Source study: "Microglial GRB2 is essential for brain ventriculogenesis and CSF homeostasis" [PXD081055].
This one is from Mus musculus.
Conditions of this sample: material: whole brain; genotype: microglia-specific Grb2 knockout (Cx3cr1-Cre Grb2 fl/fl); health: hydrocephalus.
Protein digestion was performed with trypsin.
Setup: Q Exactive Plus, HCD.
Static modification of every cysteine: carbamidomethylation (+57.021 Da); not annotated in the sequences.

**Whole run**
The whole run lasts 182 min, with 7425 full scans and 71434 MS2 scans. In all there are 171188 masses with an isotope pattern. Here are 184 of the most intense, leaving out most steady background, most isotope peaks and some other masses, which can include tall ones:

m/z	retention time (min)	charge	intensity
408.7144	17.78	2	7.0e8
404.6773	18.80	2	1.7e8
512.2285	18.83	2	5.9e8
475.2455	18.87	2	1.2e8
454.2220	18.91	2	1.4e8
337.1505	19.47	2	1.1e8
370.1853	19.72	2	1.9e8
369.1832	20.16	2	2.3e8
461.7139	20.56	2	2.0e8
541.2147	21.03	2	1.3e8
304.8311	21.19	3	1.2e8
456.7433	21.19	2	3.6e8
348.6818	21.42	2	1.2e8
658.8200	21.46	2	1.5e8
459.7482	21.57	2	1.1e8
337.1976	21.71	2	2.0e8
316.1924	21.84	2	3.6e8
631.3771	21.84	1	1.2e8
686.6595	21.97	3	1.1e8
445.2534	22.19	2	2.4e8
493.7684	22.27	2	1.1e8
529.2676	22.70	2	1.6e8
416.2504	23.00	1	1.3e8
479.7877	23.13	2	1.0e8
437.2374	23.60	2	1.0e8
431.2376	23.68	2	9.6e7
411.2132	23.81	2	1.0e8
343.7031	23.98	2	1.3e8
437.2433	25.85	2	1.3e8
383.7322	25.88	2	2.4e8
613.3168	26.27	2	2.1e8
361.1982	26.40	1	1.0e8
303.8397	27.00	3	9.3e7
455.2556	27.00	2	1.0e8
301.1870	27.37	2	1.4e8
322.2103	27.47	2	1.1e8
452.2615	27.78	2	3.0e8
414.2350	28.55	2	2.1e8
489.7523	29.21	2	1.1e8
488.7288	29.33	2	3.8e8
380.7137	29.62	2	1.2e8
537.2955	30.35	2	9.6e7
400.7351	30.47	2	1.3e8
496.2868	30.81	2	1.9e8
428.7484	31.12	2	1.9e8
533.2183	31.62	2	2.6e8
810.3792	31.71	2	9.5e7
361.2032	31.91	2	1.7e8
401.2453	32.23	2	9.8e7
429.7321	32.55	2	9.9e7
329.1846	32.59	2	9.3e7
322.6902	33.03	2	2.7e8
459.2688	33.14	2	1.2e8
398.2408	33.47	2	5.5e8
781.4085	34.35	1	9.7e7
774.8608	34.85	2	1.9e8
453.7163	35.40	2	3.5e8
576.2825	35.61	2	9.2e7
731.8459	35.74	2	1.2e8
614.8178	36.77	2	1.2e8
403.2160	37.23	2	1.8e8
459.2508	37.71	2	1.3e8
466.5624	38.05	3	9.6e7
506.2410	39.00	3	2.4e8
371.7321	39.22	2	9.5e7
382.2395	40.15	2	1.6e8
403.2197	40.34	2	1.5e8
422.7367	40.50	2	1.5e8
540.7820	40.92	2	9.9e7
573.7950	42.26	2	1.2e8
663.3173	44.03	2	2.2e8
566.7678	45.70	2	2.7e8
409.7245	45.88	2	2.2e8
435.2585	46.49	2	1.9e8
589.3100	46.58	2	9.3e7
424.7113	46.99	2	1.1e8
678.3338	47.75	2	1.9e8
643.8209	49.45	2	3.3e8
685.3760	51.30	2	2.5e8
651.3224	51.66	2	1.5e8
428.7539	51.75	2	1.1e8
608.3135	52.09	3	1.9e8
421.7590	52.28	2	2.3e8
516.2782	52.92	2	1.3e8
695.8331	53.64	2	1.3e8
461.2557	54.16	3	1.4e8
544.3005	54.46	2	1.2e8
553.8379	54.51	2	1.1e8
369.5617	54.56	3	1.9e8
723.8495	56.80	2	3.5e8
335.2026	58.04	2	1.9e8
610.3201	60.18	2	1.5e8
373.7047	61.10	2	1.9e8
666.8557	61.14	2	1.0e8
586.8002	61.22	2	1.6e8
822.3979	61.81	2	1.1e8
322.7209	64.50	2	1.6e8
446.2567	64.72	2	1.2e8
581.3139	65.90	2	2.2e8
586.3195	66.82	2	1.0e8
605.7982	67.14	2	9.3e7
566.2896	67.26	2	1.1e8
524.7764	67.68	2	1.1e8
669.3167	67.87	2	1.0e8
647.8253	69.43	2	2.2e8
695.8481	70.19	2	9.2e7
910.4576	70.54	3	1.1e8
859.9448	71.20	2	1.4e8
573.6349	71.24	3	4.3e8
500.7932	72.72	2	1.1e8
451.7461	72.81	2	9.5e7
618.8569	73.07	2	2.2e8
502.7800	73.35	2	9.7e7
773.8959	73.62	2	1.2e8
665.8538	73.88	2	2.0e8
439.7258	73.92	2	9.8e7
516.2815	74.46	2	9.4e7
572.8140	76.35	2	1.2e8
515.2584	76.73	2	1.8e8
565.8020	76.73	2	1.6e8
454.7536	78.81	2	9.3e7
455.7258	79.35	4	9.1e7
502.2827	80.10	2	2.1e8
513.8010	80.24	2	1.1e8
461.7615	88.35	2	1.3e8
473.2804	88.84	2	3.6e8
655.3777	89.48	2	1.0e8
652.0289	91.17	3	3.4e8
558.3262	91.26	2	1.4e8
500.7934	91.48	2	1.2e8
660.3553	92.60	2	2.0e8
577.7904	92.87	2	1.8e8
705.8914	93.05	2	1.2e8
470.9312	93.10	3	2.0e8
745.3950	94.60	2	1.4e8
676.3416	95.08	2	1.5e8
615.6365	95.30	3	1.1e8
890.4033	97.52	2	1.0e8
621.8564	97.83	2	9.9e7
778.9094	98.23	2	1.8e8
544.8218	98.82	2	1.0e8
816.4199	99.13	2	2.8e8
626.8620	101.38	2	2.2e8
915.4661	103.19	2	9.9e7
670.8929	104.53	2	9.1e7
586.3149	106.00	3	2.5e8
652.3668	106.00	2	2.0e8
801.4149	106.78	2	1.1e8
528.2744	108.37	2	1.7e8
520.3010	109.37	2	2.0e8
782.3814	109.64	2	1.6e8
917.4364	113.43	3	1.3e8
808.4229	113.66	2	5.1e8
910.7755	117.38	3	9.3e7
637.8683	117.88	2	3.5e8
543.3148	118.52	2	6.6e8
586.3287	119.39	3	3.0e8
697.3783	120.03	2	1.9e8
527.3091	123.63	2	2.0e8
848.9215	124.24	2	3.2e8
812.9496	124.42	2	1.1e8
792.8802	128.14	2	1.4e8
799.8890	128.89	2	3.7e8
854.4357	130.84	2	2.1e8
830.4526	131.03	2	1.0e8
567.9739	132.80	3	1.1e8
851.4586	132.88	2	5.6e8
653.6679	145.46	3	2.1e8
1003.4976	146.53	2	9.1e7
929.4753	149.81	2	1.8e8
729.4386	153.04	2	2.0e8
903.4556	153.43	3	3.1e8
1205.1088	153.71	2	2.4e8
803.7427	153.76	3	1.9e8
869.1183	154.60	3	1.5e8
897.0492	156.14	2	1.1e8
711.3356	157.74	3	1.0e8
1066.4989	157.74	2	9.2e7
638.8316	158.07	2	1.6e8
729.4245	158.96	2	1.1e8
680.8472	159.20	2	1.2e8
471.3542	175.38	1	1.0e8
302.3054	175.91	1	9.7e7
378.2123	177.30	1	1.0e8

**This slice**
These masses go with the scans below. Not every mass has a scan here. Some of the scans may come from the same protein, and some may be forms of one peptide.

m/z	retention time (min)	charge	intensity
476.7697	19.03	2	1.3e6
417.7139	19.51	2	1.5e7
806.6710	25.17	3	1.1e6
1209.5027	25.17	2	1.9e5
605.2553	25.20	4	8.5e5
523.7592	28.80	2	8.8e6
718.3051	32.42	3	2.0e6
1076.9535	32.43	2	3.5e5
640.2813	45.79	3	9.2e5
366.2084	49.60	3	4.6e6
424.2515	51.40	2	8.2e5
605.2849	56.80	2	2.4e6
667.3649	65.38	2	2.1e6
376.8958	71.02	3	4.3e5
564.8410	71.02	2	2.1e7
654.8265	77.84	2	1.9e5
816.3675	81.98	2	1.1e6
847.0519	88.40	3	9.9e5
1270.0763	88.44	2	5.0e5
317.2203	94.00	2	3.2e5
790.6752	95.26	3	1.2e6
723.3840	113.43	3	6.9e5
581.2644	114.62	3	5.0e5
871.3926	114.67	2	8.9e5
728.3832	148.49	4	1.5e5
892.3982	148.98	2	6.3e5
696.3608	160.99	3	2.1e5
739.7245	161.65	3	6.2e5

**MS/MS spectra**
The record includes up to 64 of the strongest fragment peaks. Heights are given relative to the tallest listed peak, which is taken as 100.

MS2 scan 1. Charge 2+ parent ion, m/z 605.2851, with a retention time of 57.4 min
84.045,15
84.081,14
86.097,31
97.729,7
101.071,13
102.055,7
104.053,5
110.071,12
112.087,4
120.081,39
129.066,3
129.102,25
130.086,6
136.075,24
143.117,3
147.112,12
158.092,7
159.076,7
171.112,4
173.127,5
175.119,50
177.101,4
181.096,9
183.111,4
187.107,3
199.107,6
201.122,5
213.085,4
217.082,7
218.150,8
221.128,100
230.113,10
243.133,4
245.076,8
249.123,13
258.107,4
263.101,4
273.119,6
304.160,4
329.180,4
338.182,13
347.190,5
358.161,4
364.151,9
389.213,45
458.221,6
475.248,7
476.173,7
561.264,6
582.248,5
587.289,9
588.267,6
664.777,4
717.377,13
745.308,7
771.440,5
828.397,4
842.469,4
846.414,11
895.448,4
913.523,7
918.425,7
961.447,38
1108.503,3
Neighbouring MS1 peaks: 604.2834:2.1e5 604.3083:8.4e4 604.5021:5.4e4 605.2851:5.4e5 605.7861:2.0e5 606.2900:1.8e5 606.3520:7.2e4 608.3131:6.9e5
Possible peptides: {"TFDELEQEAK": "99%"}
Peak labels:
E-H2O immonium 84.045
K-NH3 immonium 84.081
L/I immonium 86.097
Q immonium 101.071
E immonium 102.055
F immonium 120.081
y1-H2O 129.102
y1-NH3 130.086
y1 147.112
y2-NH3 201.122
DE-CO internal 217.082
y2 218.150
a2 221.128
EQ-CO internal 230.113
EL internal 243.133
DE internal 245.076
b2 249.123
EQ internal 258.107
FD internal 263.101
y3-H2O 329.180
y3 347.190
DEL internal 358.161
b3 364.151
y4-NH3 458.221
y4 475.248
b5-H2O 588.267
y6 717.377
y7-H2O 828.397
y7 846.414
y8 961.447
y9 1108.503

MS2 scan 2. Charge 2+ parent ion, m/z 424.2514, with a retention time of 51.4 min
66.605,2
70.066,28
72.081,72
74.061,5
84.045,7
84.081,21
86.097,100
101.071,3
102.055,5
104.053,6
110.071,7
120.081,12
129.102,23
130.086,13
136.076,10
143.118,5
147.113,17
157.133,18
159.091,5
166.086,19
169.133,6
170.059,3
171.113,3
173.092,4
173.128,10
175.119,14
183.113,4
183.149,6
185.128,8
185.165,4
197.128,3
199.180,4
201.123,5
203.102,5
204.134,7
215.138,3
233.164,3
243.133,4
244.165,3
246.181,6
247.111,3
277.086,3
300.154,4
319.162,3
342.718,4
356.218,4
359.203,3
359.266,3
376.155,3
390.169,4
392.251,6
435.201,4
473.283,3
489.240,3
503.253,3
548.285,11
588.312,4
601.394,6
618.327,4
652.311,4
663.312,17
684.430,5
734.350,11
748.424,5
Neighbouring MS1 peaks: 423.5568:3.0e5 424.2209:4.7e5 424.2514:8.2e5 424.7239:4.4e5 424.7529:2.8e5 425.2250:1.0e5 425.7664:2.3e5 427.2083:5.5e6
Possible peptides: {"VM(+15.99)ELLVK": "99%"}
Peak labels:
V immonium 72.081
E-H2O immonium 84.045
K-NH3 immonium 84.081
L/I immonium 86.097
E immonium 102.055
M immonium 104.053
y1-H2O 129.102
y1-NH3 130.086
y1 147.113
b2-CH4SO 183.113
y2 246.181
b2 247.111
ELL internal 356.218
y3 359.266
b3 376.155
M(+15.99)EL internal 390.169
precursor-CH4SO²⁺ 392.251
b4 489.240
M(+15.99)ELL internal 503.253
y5 601.394
y6-CH4SO 684.430
y6 748.424

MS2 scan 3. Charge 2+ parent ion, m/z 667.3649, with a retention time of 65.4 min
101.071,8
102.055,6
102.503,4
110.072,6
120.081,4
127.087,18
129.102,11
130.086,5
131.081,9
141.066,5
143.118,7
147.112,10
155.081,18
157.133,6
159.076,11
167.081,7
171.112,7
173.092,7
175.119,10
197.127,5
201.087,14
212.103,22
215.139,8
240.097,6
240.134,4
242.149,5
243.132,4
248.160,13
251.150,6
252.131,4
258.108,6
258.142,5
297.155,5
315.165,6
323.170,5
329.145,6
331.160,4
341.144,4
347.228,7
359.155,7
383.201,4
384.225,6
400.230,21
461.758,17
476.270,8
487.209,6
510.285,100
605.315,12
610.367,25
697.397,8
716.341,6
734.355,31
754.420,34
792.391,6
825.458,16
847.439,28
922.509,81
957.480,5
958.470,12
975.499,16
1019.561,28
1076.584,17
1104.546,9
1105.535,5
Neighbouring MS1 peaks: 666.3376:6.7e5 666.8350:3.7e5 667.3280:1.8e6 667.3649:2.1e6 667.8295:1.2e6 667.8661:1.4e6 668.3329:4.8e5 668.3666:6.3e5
Possible peptides: no peptide assigned

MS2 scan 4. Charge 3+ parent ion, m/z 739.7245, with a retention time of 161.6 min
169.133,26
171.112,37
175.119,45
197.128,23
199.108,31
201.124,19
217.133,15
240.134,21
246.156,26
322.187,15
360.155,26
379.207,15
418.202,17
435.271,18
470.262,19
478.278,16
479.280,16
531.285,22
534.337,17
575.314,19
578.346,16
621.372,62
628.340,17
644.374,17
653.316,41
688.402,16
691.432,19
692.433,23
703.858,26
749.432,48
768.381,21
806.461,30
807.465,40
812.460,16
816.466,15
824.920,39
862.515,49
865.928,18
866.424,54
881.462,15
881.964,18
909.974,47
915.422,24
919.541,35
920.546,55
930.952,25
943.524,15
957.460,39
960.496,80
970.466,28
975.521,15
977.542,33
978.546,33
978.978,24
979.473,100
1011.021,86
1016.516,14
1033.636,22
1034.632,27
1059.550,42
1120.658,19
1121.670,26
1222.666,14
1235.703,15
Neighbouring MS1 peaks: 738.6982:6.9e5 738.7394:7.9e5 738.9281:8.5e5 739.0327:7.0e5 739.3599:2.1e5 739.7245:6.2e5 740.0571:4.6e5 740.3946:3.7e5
Possible peptides: {"VPTTGIIEYPFDLQSVIFR with a sodium ion in place of a proton (+21.982 Da) (unlocalised)": "90%"}
Peak labels:
a2 169.133
y1 175.119
b2 197.128
y2 322.187
PFD internal 360.155
y3 435.271
PTTGI internal 470.262
y4 534.337
y5 621.372
y6 749.432
y12²⁺ 768.381
y13²⁺ 824.920
y7 862.515
y14²⁺ 881.462
y14²⁺ isotope 881.964
y15²⁺ 909.974
y16²⁺ 960.496
y8 977.542
y8 isotope 978.546
y17²⁺ 1011.021
y18²⁺ 1059.550

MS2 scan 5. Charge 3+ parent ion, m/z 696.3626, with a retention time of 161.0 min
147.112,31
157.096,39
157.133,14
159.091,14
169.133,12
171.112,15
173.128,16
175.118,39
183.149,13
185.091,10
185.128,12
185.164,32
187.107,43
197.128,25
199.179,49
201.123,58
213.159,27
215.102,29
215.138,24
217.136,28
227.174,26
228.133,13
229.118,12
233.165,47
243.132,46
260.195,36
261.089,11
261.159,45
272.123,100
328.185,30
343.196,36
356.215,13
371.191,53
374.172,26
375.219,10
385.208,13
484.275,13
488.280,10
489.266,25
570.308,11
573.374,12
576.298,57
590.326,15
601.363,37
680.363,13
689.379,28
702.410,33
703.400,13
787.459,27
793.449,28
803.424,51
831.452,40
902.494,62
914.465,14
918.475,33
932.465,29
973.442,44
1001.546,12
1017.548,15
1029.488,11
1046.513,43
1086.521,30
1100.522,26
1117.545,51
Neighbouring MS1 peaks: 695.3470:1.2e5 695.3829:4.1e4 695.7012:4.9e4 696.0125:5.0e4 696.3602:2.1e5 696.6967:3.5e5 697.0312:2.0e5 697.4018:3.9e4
Possible peptides: {"GVDVIIEMLANENLSNDLK": "99%"}
Peak labels:
y1 147.112
b2 157.096
y2 260.195
b3 272.123
DVI internal 328.185
a4 343.196
IIE internal 356.215
b4 371.191
IEM internal 374.172
y3 375.219
b5 484.275
y4 489.266
y5 576.298
y6 689.379
y7 803.424
y8 932.465
y9-NH3 1029.488
y9 1046.513
y10-NH3 1100.522
y10 1117.545

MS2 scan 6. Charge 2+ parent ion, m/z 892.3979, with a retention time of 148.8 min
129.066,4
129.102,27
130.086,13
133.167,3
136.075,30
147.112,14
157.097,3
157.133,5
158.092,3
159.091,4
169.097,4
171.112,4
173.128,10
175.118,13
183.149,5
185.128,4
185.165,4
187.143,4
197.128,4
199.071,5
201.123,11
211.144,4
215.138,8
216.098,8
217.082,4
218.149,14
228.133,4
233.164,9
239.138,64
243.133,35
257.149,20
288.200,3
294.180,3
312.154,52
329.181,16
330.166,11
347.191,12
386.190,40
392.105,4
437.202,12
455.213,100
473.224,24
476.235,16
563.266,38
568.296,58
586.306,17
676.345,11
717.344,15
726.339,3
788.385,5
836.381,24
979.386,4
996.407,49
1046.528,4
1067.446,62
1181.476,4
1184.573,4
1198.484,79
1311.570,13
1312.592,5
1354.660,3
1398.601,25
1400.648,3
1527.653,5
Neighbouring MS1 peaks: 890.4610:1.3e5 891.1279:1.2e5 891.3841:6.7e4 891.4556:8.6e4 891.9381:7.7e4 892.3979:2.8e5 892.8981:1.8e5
Possible peptides: {"(+42.01)-TLESIMACCLSEEAK": "99%"}
Peak labels:
y1-H2O 129.102
y1-NH3 130.086
y1 147.112
ES-H2O internal 199.071
y2-NH3 201.123
LE-CO internal 215.138
ES internal 217.082
y2 218.149
b2-H2O 239.138
LE internal 243.133
b2 257.149
y3-H2O 329.181
y3-NH3 330.166
y3 347.191
b3 386.190
ACC internal 392.105
b4-H2O 455.213
b4 473.224
y4 476.235
y5 563.266
b5-H2O 568.296
b5 586.306
y6 676.345
b6 717.344
b7 788.385
y7 836.381
y8-NH3 979.386
y8 996.407
y9 1067.446
y10 1198.484
y11 1311.570
y12 1398.601
y13 1527.653

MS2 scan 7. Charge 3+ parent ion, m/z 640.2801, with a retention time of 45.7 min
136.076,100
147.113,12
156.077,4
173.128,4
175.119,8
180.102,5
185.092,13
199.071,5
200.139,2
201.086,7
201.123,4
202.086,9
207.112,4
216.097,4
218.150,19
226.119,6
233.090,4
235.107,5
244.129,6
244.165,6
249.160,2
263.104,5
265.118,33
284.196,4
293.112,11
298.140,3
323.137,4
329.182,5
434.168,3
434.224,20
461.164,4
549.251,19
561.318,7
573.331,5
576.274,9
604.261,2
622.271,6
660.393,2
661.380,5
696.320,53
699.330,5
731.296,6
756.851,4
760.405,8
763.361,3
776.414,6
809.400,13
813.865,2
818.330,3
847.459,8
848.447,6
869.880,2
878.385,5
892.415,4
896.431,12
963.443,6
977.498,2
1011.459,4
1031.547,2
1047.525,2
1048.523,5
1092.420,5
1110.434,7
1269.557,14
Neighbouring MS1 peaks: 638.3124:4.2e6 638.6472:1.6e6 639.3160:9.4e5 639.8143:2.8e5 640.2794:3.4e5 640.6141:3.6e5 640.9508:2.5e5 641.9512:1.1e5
Possible peptides: {"YEDNKGSNDSIFDSEAK": "99%"}
Peak labels:
Y immonium 136.076
y1 147.113
y2-H2O 200.139
EA internal 201.086
y2-NH3 201.123
y2 218.150
FD-CO internal 235.107
FD internal 263.104
a2 265.118
b2 293.112
y3-H2O 329.182
y4 434.224
y5 549.251
y6 696.320
y13²⁺ 699.330
y7 809.400
y15²⁺ 813.865
y16-NH3²⁺ 869.880
y16²⁺ 878.385
y8 896.431
y9 1011.459
b10-H2O 1092.420
b10 1110.434
y12 1269.557

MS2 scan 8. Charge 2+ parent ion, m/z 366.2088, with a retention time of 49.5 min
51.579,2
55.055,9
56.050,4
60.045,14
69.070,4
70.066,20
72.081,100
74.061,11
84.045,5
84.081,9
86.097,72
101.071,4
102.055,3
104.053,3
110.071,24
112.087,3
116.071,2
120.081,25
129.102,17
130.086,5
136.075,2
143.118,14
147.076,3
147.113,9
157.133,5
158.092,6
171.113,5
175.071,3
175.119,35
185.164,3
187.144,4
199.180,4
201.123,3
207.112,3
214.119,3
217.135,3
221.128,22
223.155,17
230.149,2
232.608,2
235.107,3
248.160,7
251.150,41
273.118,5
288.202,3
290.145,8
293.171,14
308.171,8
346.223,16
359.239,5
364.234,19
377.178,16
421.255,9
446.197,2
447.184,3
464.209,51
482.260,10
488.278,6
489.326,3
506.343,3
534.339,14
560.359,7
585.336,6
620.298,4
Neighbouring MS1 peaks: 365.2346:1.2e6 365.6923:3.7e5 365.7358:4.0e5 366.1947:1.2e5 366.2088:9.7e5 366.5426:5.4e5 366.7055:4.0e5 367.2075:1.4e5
Possible peptides: unassigned

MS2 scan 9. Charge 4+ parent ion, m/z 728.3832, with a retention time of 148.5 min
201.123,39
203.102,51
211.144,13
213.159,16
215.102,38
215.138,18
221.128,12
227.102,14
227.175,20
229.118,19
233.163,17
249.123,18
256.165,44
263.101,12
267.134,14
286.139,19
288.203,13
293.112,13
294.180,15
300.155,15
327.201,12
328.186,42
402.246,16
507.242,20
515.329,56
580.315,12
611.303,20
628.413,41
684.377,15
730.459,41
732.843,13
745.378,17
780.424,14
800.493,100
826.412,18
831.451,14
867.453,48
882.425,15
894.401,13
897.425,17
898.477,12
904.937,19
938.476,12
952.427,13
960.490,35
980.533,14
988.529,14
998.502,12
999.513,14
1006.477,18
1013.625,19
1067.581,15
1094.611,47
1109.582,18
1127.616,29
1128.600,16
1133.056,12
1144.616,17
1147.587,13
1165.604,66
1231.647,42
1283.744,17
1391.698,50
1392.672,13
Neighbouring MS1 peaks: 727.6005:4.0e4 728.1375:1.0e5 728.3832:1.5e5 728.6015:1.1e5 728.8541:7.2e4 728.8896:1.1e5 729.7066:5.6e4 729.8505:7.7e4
Possible peptides: {"TTESGFTPLHIAAHYGN(+0.98)VNVATLLLNR": "25%"}
Peak labels:
b2 203.102
IAA internal 256.165
y3 402.246
y4 515.329
y5 628.413
y7 800.493
y23³⁺ 831.451
b19²⁺ 1006.477
b22-H2O²⁺ 1133.056
y21²⁺ 1144.616

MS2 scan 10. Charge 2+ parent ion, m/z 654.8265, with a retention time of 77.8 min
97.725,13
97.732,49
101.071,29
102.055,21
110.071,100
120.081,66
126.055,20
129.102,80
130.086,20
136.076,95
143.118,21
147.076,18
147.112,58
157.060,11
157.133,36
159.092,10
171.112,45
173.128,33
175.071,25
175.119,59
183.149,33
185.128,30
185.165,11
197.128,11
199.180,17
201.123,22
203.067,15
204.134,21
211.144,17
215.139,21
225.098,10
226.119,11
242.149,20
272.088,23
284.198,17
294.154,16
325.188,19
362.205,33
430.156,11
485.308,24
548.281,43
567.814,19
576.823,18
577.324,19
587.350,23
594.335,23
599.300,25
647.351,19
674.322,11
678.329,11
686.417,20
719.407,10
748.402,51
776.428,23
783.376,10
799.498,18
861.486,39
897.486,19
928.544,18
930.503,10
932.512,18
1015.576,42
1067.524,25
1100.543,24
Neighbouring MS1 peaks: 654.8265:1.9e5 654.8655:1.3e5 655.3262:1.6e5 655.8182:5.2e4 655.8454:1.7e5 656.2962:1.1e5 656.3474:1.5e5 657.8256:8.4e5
Possible peptides: {"SSDSALTVWGTGK": "99%"}
Peak labels:
y1-H2O 129.102
y1-NH3 130.086
a2 147.076
y1 147.112
b2-H2O 157.060
W immonium 159.092
b2 175.071
y2 204.134
b3-H2O 272.088
y4 362.205
b5-H2O 430.156
y5 548.281
y6 647.351
y7 748.402
y8 861.486
y9 932.512

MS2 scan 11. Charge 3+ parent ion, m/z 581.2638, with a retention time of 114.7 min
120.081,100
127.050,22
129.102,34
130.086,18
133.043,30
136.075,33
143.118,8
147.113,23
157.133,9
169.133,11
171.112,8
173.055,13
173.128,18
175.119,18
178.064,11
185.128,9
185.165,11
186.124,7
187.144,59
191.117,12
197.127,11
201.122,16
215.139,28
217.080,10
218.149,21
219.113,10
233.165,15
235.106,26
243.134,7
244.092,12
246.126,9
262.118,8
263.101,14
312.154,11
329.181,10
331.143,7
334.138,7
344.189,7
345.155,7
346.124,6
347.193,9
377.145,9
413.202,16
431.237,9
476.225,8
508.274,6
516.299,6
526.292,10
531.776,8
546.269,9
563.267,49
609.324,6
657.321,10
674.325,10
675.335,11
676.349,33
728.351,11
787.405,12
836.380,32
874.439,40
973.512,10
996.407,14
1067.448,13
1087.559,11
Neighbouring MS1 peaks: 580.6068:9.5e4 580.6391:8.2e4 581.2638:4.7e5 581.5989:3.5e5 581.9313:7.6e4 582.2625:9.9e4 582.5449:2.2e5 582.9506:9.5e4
Compared with scan 6, the neutral mass is about 42.01 Da lighter. Recurring here: scan 6's y1, y2, y3, y5, y6, y7, y8 and y9. Moved by the same mass: that scan's b2 to 215.139, b6 to 675.335.
Possible peptides: {"TLESIMACCLSEEAK": "99%"}
Peak labels:
y1-H2O 129.102
y1-NH3 130.086
C(cam) immonium 133.043
y1 147.113
a2 187.144
b2-H2O 197.127
y2-NH3 201.122
b2 215.139
y2 218.149
y3-H2O 329.181
SEE internal 346.124
y3 347.193
b4-H2O 413.202
y5 563.267
b6-H2O 657.321
b6 675.335
y6 676.349
y7 836.380
y8 996.407
y9 1067.448
Likely interfering peptide: GDAFDFNVSLQDHFK [z=3] - b2 173.055, b3 244.092, y3 431.237, y4 546.269, y5 674.325, y6 787.405, y7 874.439, y8 973.512

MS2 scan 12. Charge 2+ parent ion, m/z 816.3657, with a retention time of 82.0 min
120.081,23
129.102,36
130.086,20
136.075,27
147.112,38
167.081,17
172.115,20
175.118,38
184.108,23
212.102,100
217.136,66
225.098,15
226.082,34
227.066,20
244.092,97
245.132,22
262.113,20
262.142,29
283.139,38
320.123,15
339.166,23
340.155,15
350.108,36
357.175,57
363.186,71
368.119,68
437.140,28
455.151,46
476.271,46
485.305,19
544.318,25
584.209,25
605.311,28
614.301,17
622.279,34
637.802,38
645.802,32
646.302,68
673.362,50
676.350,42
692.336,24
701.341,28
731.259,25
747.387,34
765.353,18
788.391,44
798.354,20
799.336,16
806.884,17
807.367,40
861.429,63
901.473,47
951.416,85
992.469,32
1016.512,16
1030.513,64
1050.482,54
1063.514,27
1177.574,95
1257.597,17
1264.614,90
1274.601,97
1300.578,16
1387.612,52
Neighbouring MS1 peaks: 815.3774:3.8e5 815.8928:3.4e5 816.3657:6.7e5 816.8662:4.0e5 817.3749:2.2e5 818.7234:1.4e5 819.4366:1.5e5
Possible peptides: {"DDHSFELDEAALNR": "99%"}
Peak labels:
F immonium 120.081
y1 175.118
b3-H2O 350.108
b3 368.119
b4-H2O 437.140
b4 455.151
y5 544.318
b5-H2O 584.209
y6 673.362
y12-H2O²⁺ 692.336
y12²⁺ 701.341
b6 731.259
y7 788.391
precursor-H2O²⁺ 807.367
y8 901.473
y9 1030.513
y10 1177.574
y11 1264.614
Likely interfering peptide: QDLPNAMNAAEITDK [z=2] - y1 147.112, b2 244.092, b3 357.175, y3 363.186, y4 476.271, y5 605.311, y6 676.350, y7 747.387, y8 861.429, y9 992.469, y12 1274.601

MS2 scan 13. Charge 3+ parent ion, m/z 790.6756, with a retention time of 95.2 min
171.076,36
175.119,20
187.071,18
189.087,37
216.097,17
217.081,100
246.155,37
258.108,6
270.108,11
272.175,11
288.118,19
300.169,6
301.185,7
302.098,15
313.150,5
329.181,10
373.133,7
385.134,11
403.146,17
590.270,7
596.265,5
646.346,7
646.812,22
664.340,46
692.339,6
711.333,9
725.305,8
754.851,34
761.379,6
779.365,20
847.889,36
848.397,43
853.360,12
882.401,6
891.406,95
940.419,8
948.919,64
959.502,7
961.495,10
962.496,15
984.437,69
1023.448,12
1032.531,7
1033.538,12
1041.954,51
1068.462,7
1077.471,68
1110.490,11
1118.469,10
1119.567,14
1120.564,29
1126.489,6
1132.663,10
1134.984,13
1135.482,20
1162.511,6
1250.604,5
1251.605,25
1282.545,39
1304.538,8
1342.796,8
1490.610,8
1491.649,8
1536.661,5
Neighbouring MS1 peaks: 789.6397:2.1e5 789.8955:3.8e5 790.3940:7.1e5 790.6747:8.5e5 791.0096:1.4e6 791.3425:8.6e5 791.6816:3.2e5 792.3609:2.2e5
Possible peptides: {"TDADADSWSEIREDDAAFEAR": "99%"}
Peak labels:
y1 175.119
DA internal 187.071
a2 189.087
b2 217.081
y2 246.155
ADA internal 258.108
b3-H2O 270.108
b3 288.118
DAD internal 302.098
DADA internal 373.133
b4-H2O 385.134
b4 403.146
y10²⁺ 590.270
y11²⁺ 646.812
y6 664.340
y12²⁺ 711.333
y13²⁺ 754.851
y7 779.365
y14²⁺ 847.889
y14²⁺ isotope 848.397
y15-H2O²⁺ 882.401
y15²⁺ 891.406
y16²⁺ 948.919
y17²⁺ 984.437
y18²⁺ 1041.954
y19-H2O²⁺ 1068.462
y19²⁺ 1077.471
y20²⁺ 1134.984
y20²⁺ isotope 1135.482
y10-NH3 1162.511

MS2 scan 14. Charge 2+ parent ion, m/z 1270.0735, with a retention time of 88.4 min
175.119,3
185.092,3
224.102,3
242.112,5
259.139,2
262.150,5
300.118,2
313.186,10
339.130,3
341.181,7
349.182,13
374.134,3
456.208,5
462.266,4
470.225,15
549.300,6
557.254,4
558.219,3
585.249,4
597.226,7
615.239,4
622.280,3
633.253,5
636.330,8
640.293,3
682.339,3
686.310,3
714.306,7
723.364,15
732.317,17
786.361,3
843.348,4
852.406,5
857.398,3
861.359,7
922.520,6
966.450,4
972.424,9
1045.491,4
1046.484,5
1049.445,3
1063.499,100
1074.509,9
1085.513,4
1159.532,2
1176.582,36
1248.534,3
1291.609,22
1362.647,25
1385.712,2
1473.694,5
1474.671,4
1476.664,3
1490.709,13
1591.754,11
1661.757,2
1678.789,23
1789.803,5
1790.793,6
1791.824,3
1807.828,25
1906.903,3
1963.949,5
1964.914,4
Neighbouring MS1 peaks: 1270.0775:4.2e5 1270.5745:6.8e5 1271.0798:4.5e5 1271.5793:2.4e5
Possible peptides: {"EFDPSGVESTQADLPNESSSLSSR": "99%"}
Peak labels:
y1 175.119
PS internal 185.092
PSG-H2O internal 224.102
PSG internal 242.112
y2 262.150
DPS internal 300.118
PSGV internal 341.181
y3 349.182
b3-H2O 374.134
y4 462.266
PSGVE internal 470.225
y5 549.300
PSGVES internal 557.254
b5-H2O 558.219
b6-H2O 615.239
b6 633.253
y6 636.330
b7-H2O 714.306
y7 723.364
b7 732.317
b8-H2O 843.348
y8 852.406
b8 861.359
y9 966.450
y10-H2O 1045.491
y10-NH3 1046.484
b10 1049.445
y10 1063.499
y21²⁺ 1074.509
y11 1176.582
b12 1248.534
y12 1291.609
y13 1362.647
y14-NH3 1473.694
b14 1476.664
y14 1490.709
y15 1591.754
y16-NH3 1661.757
y16 1678.789
y17-H2O 1789.803
y17-NH3 1790.793
y17 1807.828
y18 1906.903

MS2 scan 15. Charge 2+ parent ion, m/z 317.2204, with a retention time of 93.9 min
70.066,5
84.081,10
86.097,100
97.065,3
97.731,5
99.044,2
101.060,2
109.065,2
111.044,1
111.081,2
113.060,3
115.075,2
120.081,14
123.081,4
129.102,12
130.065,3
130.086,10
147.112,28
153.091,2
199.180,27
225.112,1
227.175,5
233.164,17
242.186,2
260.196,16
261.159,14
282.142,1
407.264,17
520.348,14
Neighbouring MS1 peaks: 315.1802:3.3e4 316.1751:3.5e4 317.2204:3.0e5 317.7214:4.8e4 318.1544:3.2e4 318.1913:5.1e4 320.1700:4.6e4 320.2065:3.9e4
Possible peptides: none found

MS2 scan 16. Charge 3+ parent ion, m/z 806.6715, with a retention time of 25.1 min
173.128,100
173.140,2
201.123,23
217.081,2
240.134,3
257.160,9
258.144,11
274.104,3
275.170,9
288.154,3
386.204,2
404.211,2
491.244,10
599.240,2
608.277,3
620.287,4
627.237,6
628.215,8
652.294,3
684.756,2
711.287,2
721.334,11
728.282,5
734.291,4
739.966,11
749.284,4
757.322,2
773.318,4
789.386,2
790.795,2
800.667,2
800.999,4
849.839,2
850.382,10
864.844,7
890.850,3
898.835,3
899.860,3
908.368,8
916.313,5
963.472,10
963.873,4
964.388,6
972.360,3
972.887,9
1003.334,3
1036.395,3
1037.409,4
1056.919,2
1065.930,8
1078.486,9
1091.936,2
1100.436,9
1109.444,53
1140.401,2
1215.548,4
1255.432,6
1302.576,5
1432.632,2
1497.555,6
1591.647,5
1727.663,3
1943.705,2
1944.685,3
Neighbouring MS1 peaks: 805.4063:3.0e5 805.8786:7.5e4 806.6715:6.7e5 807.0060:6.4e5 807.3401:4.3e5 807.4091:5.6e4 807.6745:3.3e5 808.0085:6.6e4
Possible peptides: {"TVSGEESHCESHDLETESEQK": "99%"}
Peak labels:
a2 173.128
b2 201.123
ES internal 217.081
y2-H2O 257.160
y2-NH3 258.144
SGE internal 274.104
y2 275.170
b3 288.154
y3-H2O 386.204
y3 404.211
y4 491.244
y10²⁺ 608.277
y5 620.287
y6 721.334
b13²⁺ 728.282
y19³⁺ 739.966
precursor-H2O³⁺ 800.667
precursor-NH3³⁺ 800.999
y7 850.382
b16-H2O²⁺ 890.850
b16²⁺ 899.860
y15²⁺ 908.368
b17²⁺ 964.388
y16²⁺ 972.887
y17²⁺ 1037.409
y18-H2O²⁺ 1056.919
y18²⁺ 1065.930
y9 1078.486
y19-H2O²⁺ 1100.436
y19²⁺ 1109.444
y10 1215.548
y11 1302.576
y13 1591.647

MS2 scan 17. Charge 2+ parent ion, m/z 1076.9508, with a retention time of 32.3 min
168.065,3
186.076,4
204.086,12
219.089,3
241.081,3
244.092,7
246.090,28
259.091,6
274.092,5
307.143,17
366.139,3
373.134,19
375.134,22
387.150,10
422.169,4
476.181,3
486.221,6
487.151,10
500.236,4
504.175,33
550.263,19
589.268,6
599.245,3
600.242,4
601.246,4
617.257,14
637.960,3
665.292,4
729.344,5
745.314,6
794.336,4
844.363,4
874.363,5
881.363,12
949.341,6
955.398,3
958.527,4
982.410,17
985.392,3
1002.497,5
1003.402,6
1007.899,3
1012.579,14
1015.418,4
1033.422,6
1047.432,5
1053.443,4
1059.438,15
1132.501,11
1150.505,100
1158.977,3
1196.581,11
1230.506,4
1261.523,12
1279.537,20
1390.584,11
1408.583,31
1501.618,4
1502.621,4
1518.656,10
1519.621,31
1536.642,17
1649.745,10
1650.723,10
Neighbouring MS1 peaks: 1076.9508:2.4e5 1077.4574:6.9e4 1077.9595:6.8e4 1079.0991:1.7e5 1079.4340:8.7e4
Possible peptides: {"MNEEIQEEPATSEDKDCK": "99%"}
Peak labels:
EE-H2O internal 241.081
NE internal 244.092
b2 246.090
EE internal 259.091
y2 307.143
NEE internal 373.134
b3 375.134
QEE internal 387.150
y3 422.169
a4 476.181
NEEI internal 486.221
b4-NH3 487.151
EEIQ internal 500.236
b4 504.175
y4 550.263
b5-H2O 599.245
PATSED internal 601.246
b5 617.257
y5 665.292
b6 745.314
y6 794.336
b7 874.363
y7 881.363
y8 982.410
b8-H2O 985.392
b8 1003.402
y9 1053.443
y10-H2O 1132.501
y10 1150.505
y11-H2O 1261.523
y11 1279.537
y12-H2O 1390.584
y12 1408.583
y13-NH3 1519.621
y13 1536.642
y14 1649.745

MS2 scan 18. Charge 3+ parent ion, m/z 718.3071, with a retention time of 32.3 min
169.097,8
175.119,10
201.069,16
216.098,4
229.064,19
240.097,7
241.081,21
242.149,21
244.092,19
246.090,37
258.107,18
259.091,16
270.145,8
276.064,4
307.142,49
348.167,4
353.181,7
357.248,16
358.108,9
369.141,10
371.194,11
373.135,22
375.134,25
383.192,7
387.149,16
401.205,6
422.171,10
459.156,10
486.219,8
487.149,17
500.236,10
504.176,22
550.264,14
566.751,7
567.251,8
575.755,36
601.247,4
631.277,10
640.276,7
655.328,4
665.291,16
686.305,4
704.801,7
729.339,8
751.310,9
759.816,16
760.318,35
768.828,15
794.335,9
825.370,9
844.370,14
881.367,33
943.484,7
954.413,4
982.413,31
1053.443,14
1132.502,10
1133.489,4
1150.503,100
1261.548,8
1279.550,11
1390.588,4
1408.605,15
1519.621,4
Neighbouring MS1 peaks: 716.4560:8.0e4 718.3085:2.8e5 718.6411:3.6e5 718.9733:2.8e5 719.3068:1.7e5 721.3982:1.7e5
Same neutral mass as scan 17, in a different charge state and at about the same time. Shared peaks include scan 17's y4, y5, y6, y7, y8, y9, y10 and y11.
Possible peptides: {"MNEEIQEEPATSEDKDCK": "99%"}
Peak labels:
PA internal 169.097
NE-CO internal 216.098
b2-NH3 229.064
QE-H2O internal 240.097
EE-H2O internal 241.081
IQ internal 242.149
NE internal 244.092
b2 246.090
QE internal 258.107
EE internal 259.091
PAT internal 270.145
DC internal 276.064
y2 307.142
EIQ-H2O internal 353.181
b3-NH3 358.108
QEE-H2O internal 369.141
EIQ internal 371.194
NEE internal 373.135
b3 375.134
QEE internal 387.149
y3 422.171
NEEI internal 486.219
b4-NH3 487.149
EEIQ internal 500.236
b4 504.176
y4 550.264
y10-H2O²⁺ 566.751
y10-H2O²⁺ isotope 567.251
y10²⁺ 575.755
PATSED internal 601.247
y11-H2O²⁺ 631.277
y11²⁺ 640.276
y5 665.291
y12²⁺ 704.801
y13-H2O²⁺ 759.816
y13-NH3²⁺ 760.318
y13²⁺ 768.828
y6 794.335
y14²⁺ 825.370
y7 881.367
y16²⁺ 954.413
y8 982.413
y9 1053.443
y10-H2O 1132.502
y10 1150.503
y11-H2O 1261.548
y11 1279.550
y12-H2O 1390.588
y13-NH3 1519.621

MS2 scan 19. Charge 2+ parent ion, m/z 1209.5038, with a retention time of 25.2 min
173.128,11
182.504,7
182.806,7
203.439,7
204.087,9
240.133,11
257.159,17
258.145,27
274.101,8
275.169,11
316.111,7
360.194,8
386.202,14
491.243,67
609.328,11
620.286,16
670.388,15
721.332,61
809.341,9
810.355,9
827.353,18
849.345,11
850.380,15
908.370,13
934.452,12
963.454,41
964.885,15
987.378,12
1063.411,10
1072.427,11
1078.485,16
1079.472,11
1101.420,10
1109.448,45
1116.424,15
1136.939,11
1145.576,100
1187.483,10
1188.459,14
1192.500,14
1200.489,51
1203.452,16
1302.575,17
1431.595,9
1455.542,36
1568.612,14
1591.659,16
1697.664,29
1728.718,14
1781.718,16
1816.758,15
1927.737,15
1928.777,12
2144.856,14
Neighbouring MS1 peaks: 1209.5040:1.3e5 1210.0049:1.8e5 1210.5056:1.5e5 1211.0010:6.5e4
The same neutral mass as scan 16, at another charge and at about the same time. The peaks in common include scan 16's y5, y6, y7, y9, y11, y13, y15²⁺ and y19²⁺.
Possible peptides: {"TVSGEESHCESHDLETESEQK": "99%"}
Peak labels:
a2 173.128
y2-H2O 257.159
y2-NH3 258.145
SGE internal 274.101
y2 275.169
GEE internal 316.111
y3-H2O 386.202
y4 491.243
y5 620.286
y6 721.332
b8-H2O 809.341
b8 827.353
b15²⁺ 849.345
y7 850.380
y15²⁺ 908.370
y8 963.454
b9 987.378
b19-H2O²⁺ 1063.411
b19²⁺ 1072.427
y9 1078.485
y19²⁺ 1109.448
b10 1116.424
precursor-H2O²⁺ 1200.489
b11 1203.452
y11 1302.575
y12 1431.595
b13 1455.542
b14 1568.612
y13 1591.659
b15 1697.664
y14 1728.718
b17 1927.737

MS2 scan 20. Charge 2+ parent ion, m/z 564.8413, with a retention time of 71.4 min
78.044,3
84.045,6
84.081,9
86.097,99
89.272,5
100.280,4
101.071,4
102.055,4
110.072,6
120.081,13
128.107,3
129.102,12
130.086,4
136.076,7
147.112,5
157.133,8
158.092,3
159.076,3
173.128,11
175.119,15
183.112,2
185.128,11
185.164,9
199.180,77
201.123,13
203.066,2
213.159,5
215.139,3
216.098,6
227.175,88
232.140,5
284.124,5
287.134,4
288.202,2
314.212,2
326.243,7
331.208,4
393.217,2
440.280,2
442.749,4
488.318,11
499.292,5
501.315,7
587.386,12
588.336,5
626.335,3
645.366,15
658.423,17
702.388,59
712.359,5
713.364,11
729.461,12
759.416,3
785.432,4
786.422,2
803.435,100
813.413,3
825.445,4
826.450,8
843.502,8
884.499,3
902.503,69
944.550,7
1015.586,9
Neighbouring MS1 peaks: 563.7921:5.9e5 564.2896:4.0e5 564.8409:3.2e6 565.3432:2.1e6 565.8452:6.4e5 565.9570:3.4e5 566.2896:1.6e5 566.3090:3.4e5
Possible peptides: {"ILVTGGSGLVGR": "99%"}
Peak labels:
L/I immonium 86.097
y1-NH3 158.092
TG internal 159.076
VT-CO internal 173.128
y1 175.119
VT-H2O internal 183.112
LV-CO internal 185.164
a2 199.180
VT internal 201.123
LV internal 213.159
TGG internal 216.098
b2 227.175
y2 232.140
b3 326.243
y3 331.208
y9-H2O²⁺ 393.217
y10-H2O²⁺ 442.749
y11-H2O²⁺ 499.292
y5 501.315
y7 645.366
y8 702.388
y9-H2O 785.432
y9 803.435
y10-H2O 884.499
y10 902.503
y11 1015.586
Likely interfering peptide: LATNAAVTVLR [z=2] - b2 185.128, y2 288.202, y4 488.318, y5 587.386, y6 658.423, y7 729.461, y8 843.502, y9 944.550

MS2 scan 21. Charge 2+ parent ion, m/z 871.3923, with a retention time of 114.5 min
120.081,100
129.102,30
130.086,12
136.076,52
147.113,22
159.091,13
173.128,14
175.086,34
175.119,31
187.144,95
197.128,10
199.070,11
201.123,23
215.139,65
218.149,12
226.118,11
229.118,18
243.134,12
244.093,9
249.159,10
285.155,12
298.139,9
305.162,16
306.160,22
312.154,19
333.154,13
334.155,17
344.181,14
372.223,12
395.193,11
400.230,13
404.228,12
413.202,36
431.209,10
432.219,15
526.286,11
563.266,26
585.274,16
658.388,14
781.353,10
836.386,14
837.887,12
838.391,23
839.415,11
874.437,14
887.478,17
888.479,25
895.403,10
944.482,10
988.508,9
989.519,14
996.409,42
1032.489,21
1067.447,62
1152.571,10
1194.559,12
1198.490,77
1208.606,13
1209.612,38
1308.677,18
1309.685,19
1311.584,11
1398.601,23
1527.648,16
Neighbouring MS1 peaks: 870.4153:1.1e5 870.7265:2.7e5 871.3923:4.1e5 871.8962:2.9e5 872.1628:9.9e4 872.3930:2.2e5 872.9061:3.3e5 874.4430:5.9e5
The same neutral mass as scan 11, in a different charge state and at about the same time. The peaks in common include scan 11's b2, y1, y2, y5, y7, y8 and y9.
Possible peptides: {"TLESIMACCLSEEAK": "99%"}
Peak labels:
y1-H2O 129.102
y1-NH3 130.086
y1 147.113
a2 187.144
b2-H2O 197.128
y2-NH3 201.123
b2 215.139
y2 218.149
LE internal 243.134
b3 344.181
b4-H2O 413.202
b4 431.209
b5-H2O 526.286
y5 563.266
y7 836.386
y8 996.409
y9 1067.447
y10 1198.490
y12 1398.601
y13 1527.648

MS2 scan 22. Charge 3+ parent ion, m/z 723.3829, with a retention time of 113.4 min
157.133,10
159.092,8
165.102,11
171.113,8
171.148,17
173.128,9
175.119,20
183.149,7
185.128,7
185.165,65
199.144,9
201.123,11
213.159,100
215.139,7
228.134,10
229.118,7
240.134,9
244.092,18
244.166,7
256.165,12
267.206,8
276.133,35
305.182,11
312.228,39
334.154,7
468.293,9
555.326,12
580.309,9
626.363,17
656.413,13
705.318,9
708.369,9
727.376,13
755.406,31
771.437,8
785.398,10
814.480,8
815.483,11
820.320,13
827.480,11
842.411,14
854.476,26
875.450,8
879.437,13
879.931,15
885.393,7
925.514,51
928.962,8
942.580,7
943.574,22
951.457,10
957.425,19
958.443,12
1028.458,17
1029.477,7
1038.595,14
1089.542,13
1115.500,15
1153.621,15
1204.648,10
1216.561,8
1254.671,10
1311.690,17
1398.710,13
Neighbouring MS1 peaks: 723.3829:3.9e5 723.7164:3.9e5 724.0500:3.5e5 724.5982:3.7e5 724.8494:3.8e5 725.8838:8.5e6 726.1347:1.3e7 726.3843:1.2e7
Possible peptides: {"VLVVGMGNSGTDIAVEASHLAK": "99%"}
Peak labels:
IA-CO internal 157.133
AV internal 171.113
VV-CO internal 171.148
IA internal 185.128
a2 185.165
VV internal 199.144
y2-NH3 201.123
b2 213.159
DI internal 229.118
VVG internal 256.165
b3 312.228
y4 468.293
y5 555.326
y6 626.363
y7 755.406
y16²⁺ 785.398
y17-NH3²⁺ 842.411
y8 854.476
y18²⁺ 879.437
y18²⁺ isotope 879.931
y9 925.514
y19²⁺ 928.962
y10 1038.595
y11 1153.621
y12 1254.671
y13 1311.690

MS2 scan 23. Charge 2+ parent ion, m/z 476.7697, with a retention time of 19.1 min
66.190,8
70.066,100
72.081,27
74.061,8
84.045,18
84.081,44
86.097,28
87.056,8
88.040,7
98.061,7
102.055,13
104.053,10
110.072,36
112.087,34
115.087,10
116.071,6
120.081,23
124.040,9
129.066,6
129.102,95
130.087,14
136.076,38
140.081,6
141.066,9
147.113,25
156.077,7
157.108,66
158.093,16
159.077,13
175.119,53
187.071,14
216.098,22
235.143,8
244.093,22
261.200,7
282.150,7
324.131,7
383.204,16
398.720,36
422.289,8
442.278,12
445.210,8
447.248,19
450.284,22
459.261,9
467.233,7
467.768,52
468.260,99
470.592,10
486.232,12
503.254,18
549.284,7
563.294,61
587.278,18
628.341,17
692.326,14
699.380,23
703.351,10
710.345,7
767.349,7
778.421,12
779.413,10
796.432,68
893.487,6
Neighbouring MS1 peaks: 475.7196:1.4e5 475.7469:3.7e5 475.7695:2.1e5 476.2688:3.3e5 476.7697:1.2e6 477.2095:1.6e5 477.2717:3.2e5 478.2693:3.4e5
Possible peptides: {"RPPVPSSGR": "99%"}
Peak labels:
P immonium 70.066
V immonium 72.081
R-NH3 immonium 112.087
y1-H2O 157.108
y1-NH3 158.093
y1 175.119
y8²⁺ 398.720
a4 422.289
b4 450.284
precursor-H2O²⁺ 467.768
precursor-NH3²⁺ 468.260
y5-NH3 486.232
y5 503.254
y7 699.380
b8 778.421
y8-NH3 779.413
y8 796.432

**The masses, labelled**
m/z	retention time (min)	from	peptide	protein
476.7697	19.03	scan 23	RPPVPSSGR	Ank2
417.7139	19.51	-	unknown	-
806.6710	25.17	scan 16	TVSGEESHCESHDLETESEQK	Ank2
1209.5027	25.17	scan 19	TVSGEESHCESHDLETESEQK	Ank2
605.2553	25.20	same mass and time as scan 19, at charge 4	TVSGEESHCESHDLETESEQK	Ank2
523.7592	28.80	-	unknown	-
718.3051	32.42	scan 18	MNEEIQEEPATSEDKDCK	Ank2
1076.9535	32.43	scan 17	MNEEIQEEPATSEDKDCK	Ank2
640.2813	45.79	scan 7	YEDNKGSNDSIFDSEAK	Pitpnc1
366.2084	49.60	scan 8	unknown	-
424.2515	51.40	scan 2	VM(+15.99)ELLVK	Ank2
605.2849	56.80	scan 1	TFDELEQEAK	Ank2
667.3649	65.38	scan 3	unknown	-
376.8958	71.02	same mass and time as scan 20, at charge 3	ILVTGGSGLVGR	Gfus
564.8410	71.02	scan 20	ILVTGGSGLVGR	Gfus
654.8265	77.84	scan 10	SSDSALTVWGTGK	Gfus
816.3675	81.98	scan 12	DDHSFELDEAALNR	Atl1
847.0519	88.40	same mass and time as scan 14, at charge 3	EFDPSGVESTQADLPNESSSLSSR	Ank2
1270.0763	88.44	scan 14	EFDPSGVESTQADLPNESSSLSSR	Ank2
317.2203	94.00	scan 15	unknown	-
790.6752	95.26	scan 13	TDADADSWSEIREDDAAFEAR	Ank2
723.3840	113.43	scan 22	VLVVGMGNSGTDIAVEASHLAK	Fmo1
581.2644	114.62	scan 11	TLESIMACCLSEEAK	Gnaq
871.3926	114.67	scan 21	TLESIMACCLSEEAK	Gnaq
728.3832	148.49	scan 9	TTESGFTPLHIAAHYGN(+0.98)VNVATLLLNR (only a guess)	Ank2, if the peptide is right
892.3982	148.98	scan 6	(+42.01)-TLESIMACCLSEEAK	Gnaq
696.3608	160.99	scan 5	GVDVIIEMLANENLSNDLK	Cryz
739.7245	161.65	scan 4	VPTTGIIEYPFDLQSVIFR plus a sodium ion in place of a proton (+21.982 Da), site not determined	Gnaq

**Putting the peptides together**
- Scans 1, 2, 13, 14, 16, 17, 18, 19 and 23: 7 peptides of Ankyrin-2 (Ank2, Q8C8R3). These scans cover residues 413-419, 1873-1881, 2556-2565, 2683-2700, 2786-2809, 2937-2957 and 2995-3015 of its 3898 residues. Scan 9 may belong here too.
- Scans 4, 6, 11 and 21: 2 peptides of Guanine nucleotide-binding protein G(q) subunit alpha (Gnaq, P21279). These scans cover residues 2-16 and 184-202 of its 359 residues.
- Scans 10 and 20: 2 peptides of GDP-L-fucose synthase (Gfus, P23591). These scans cover residues 10-21 and 200-212 of its 321 residues.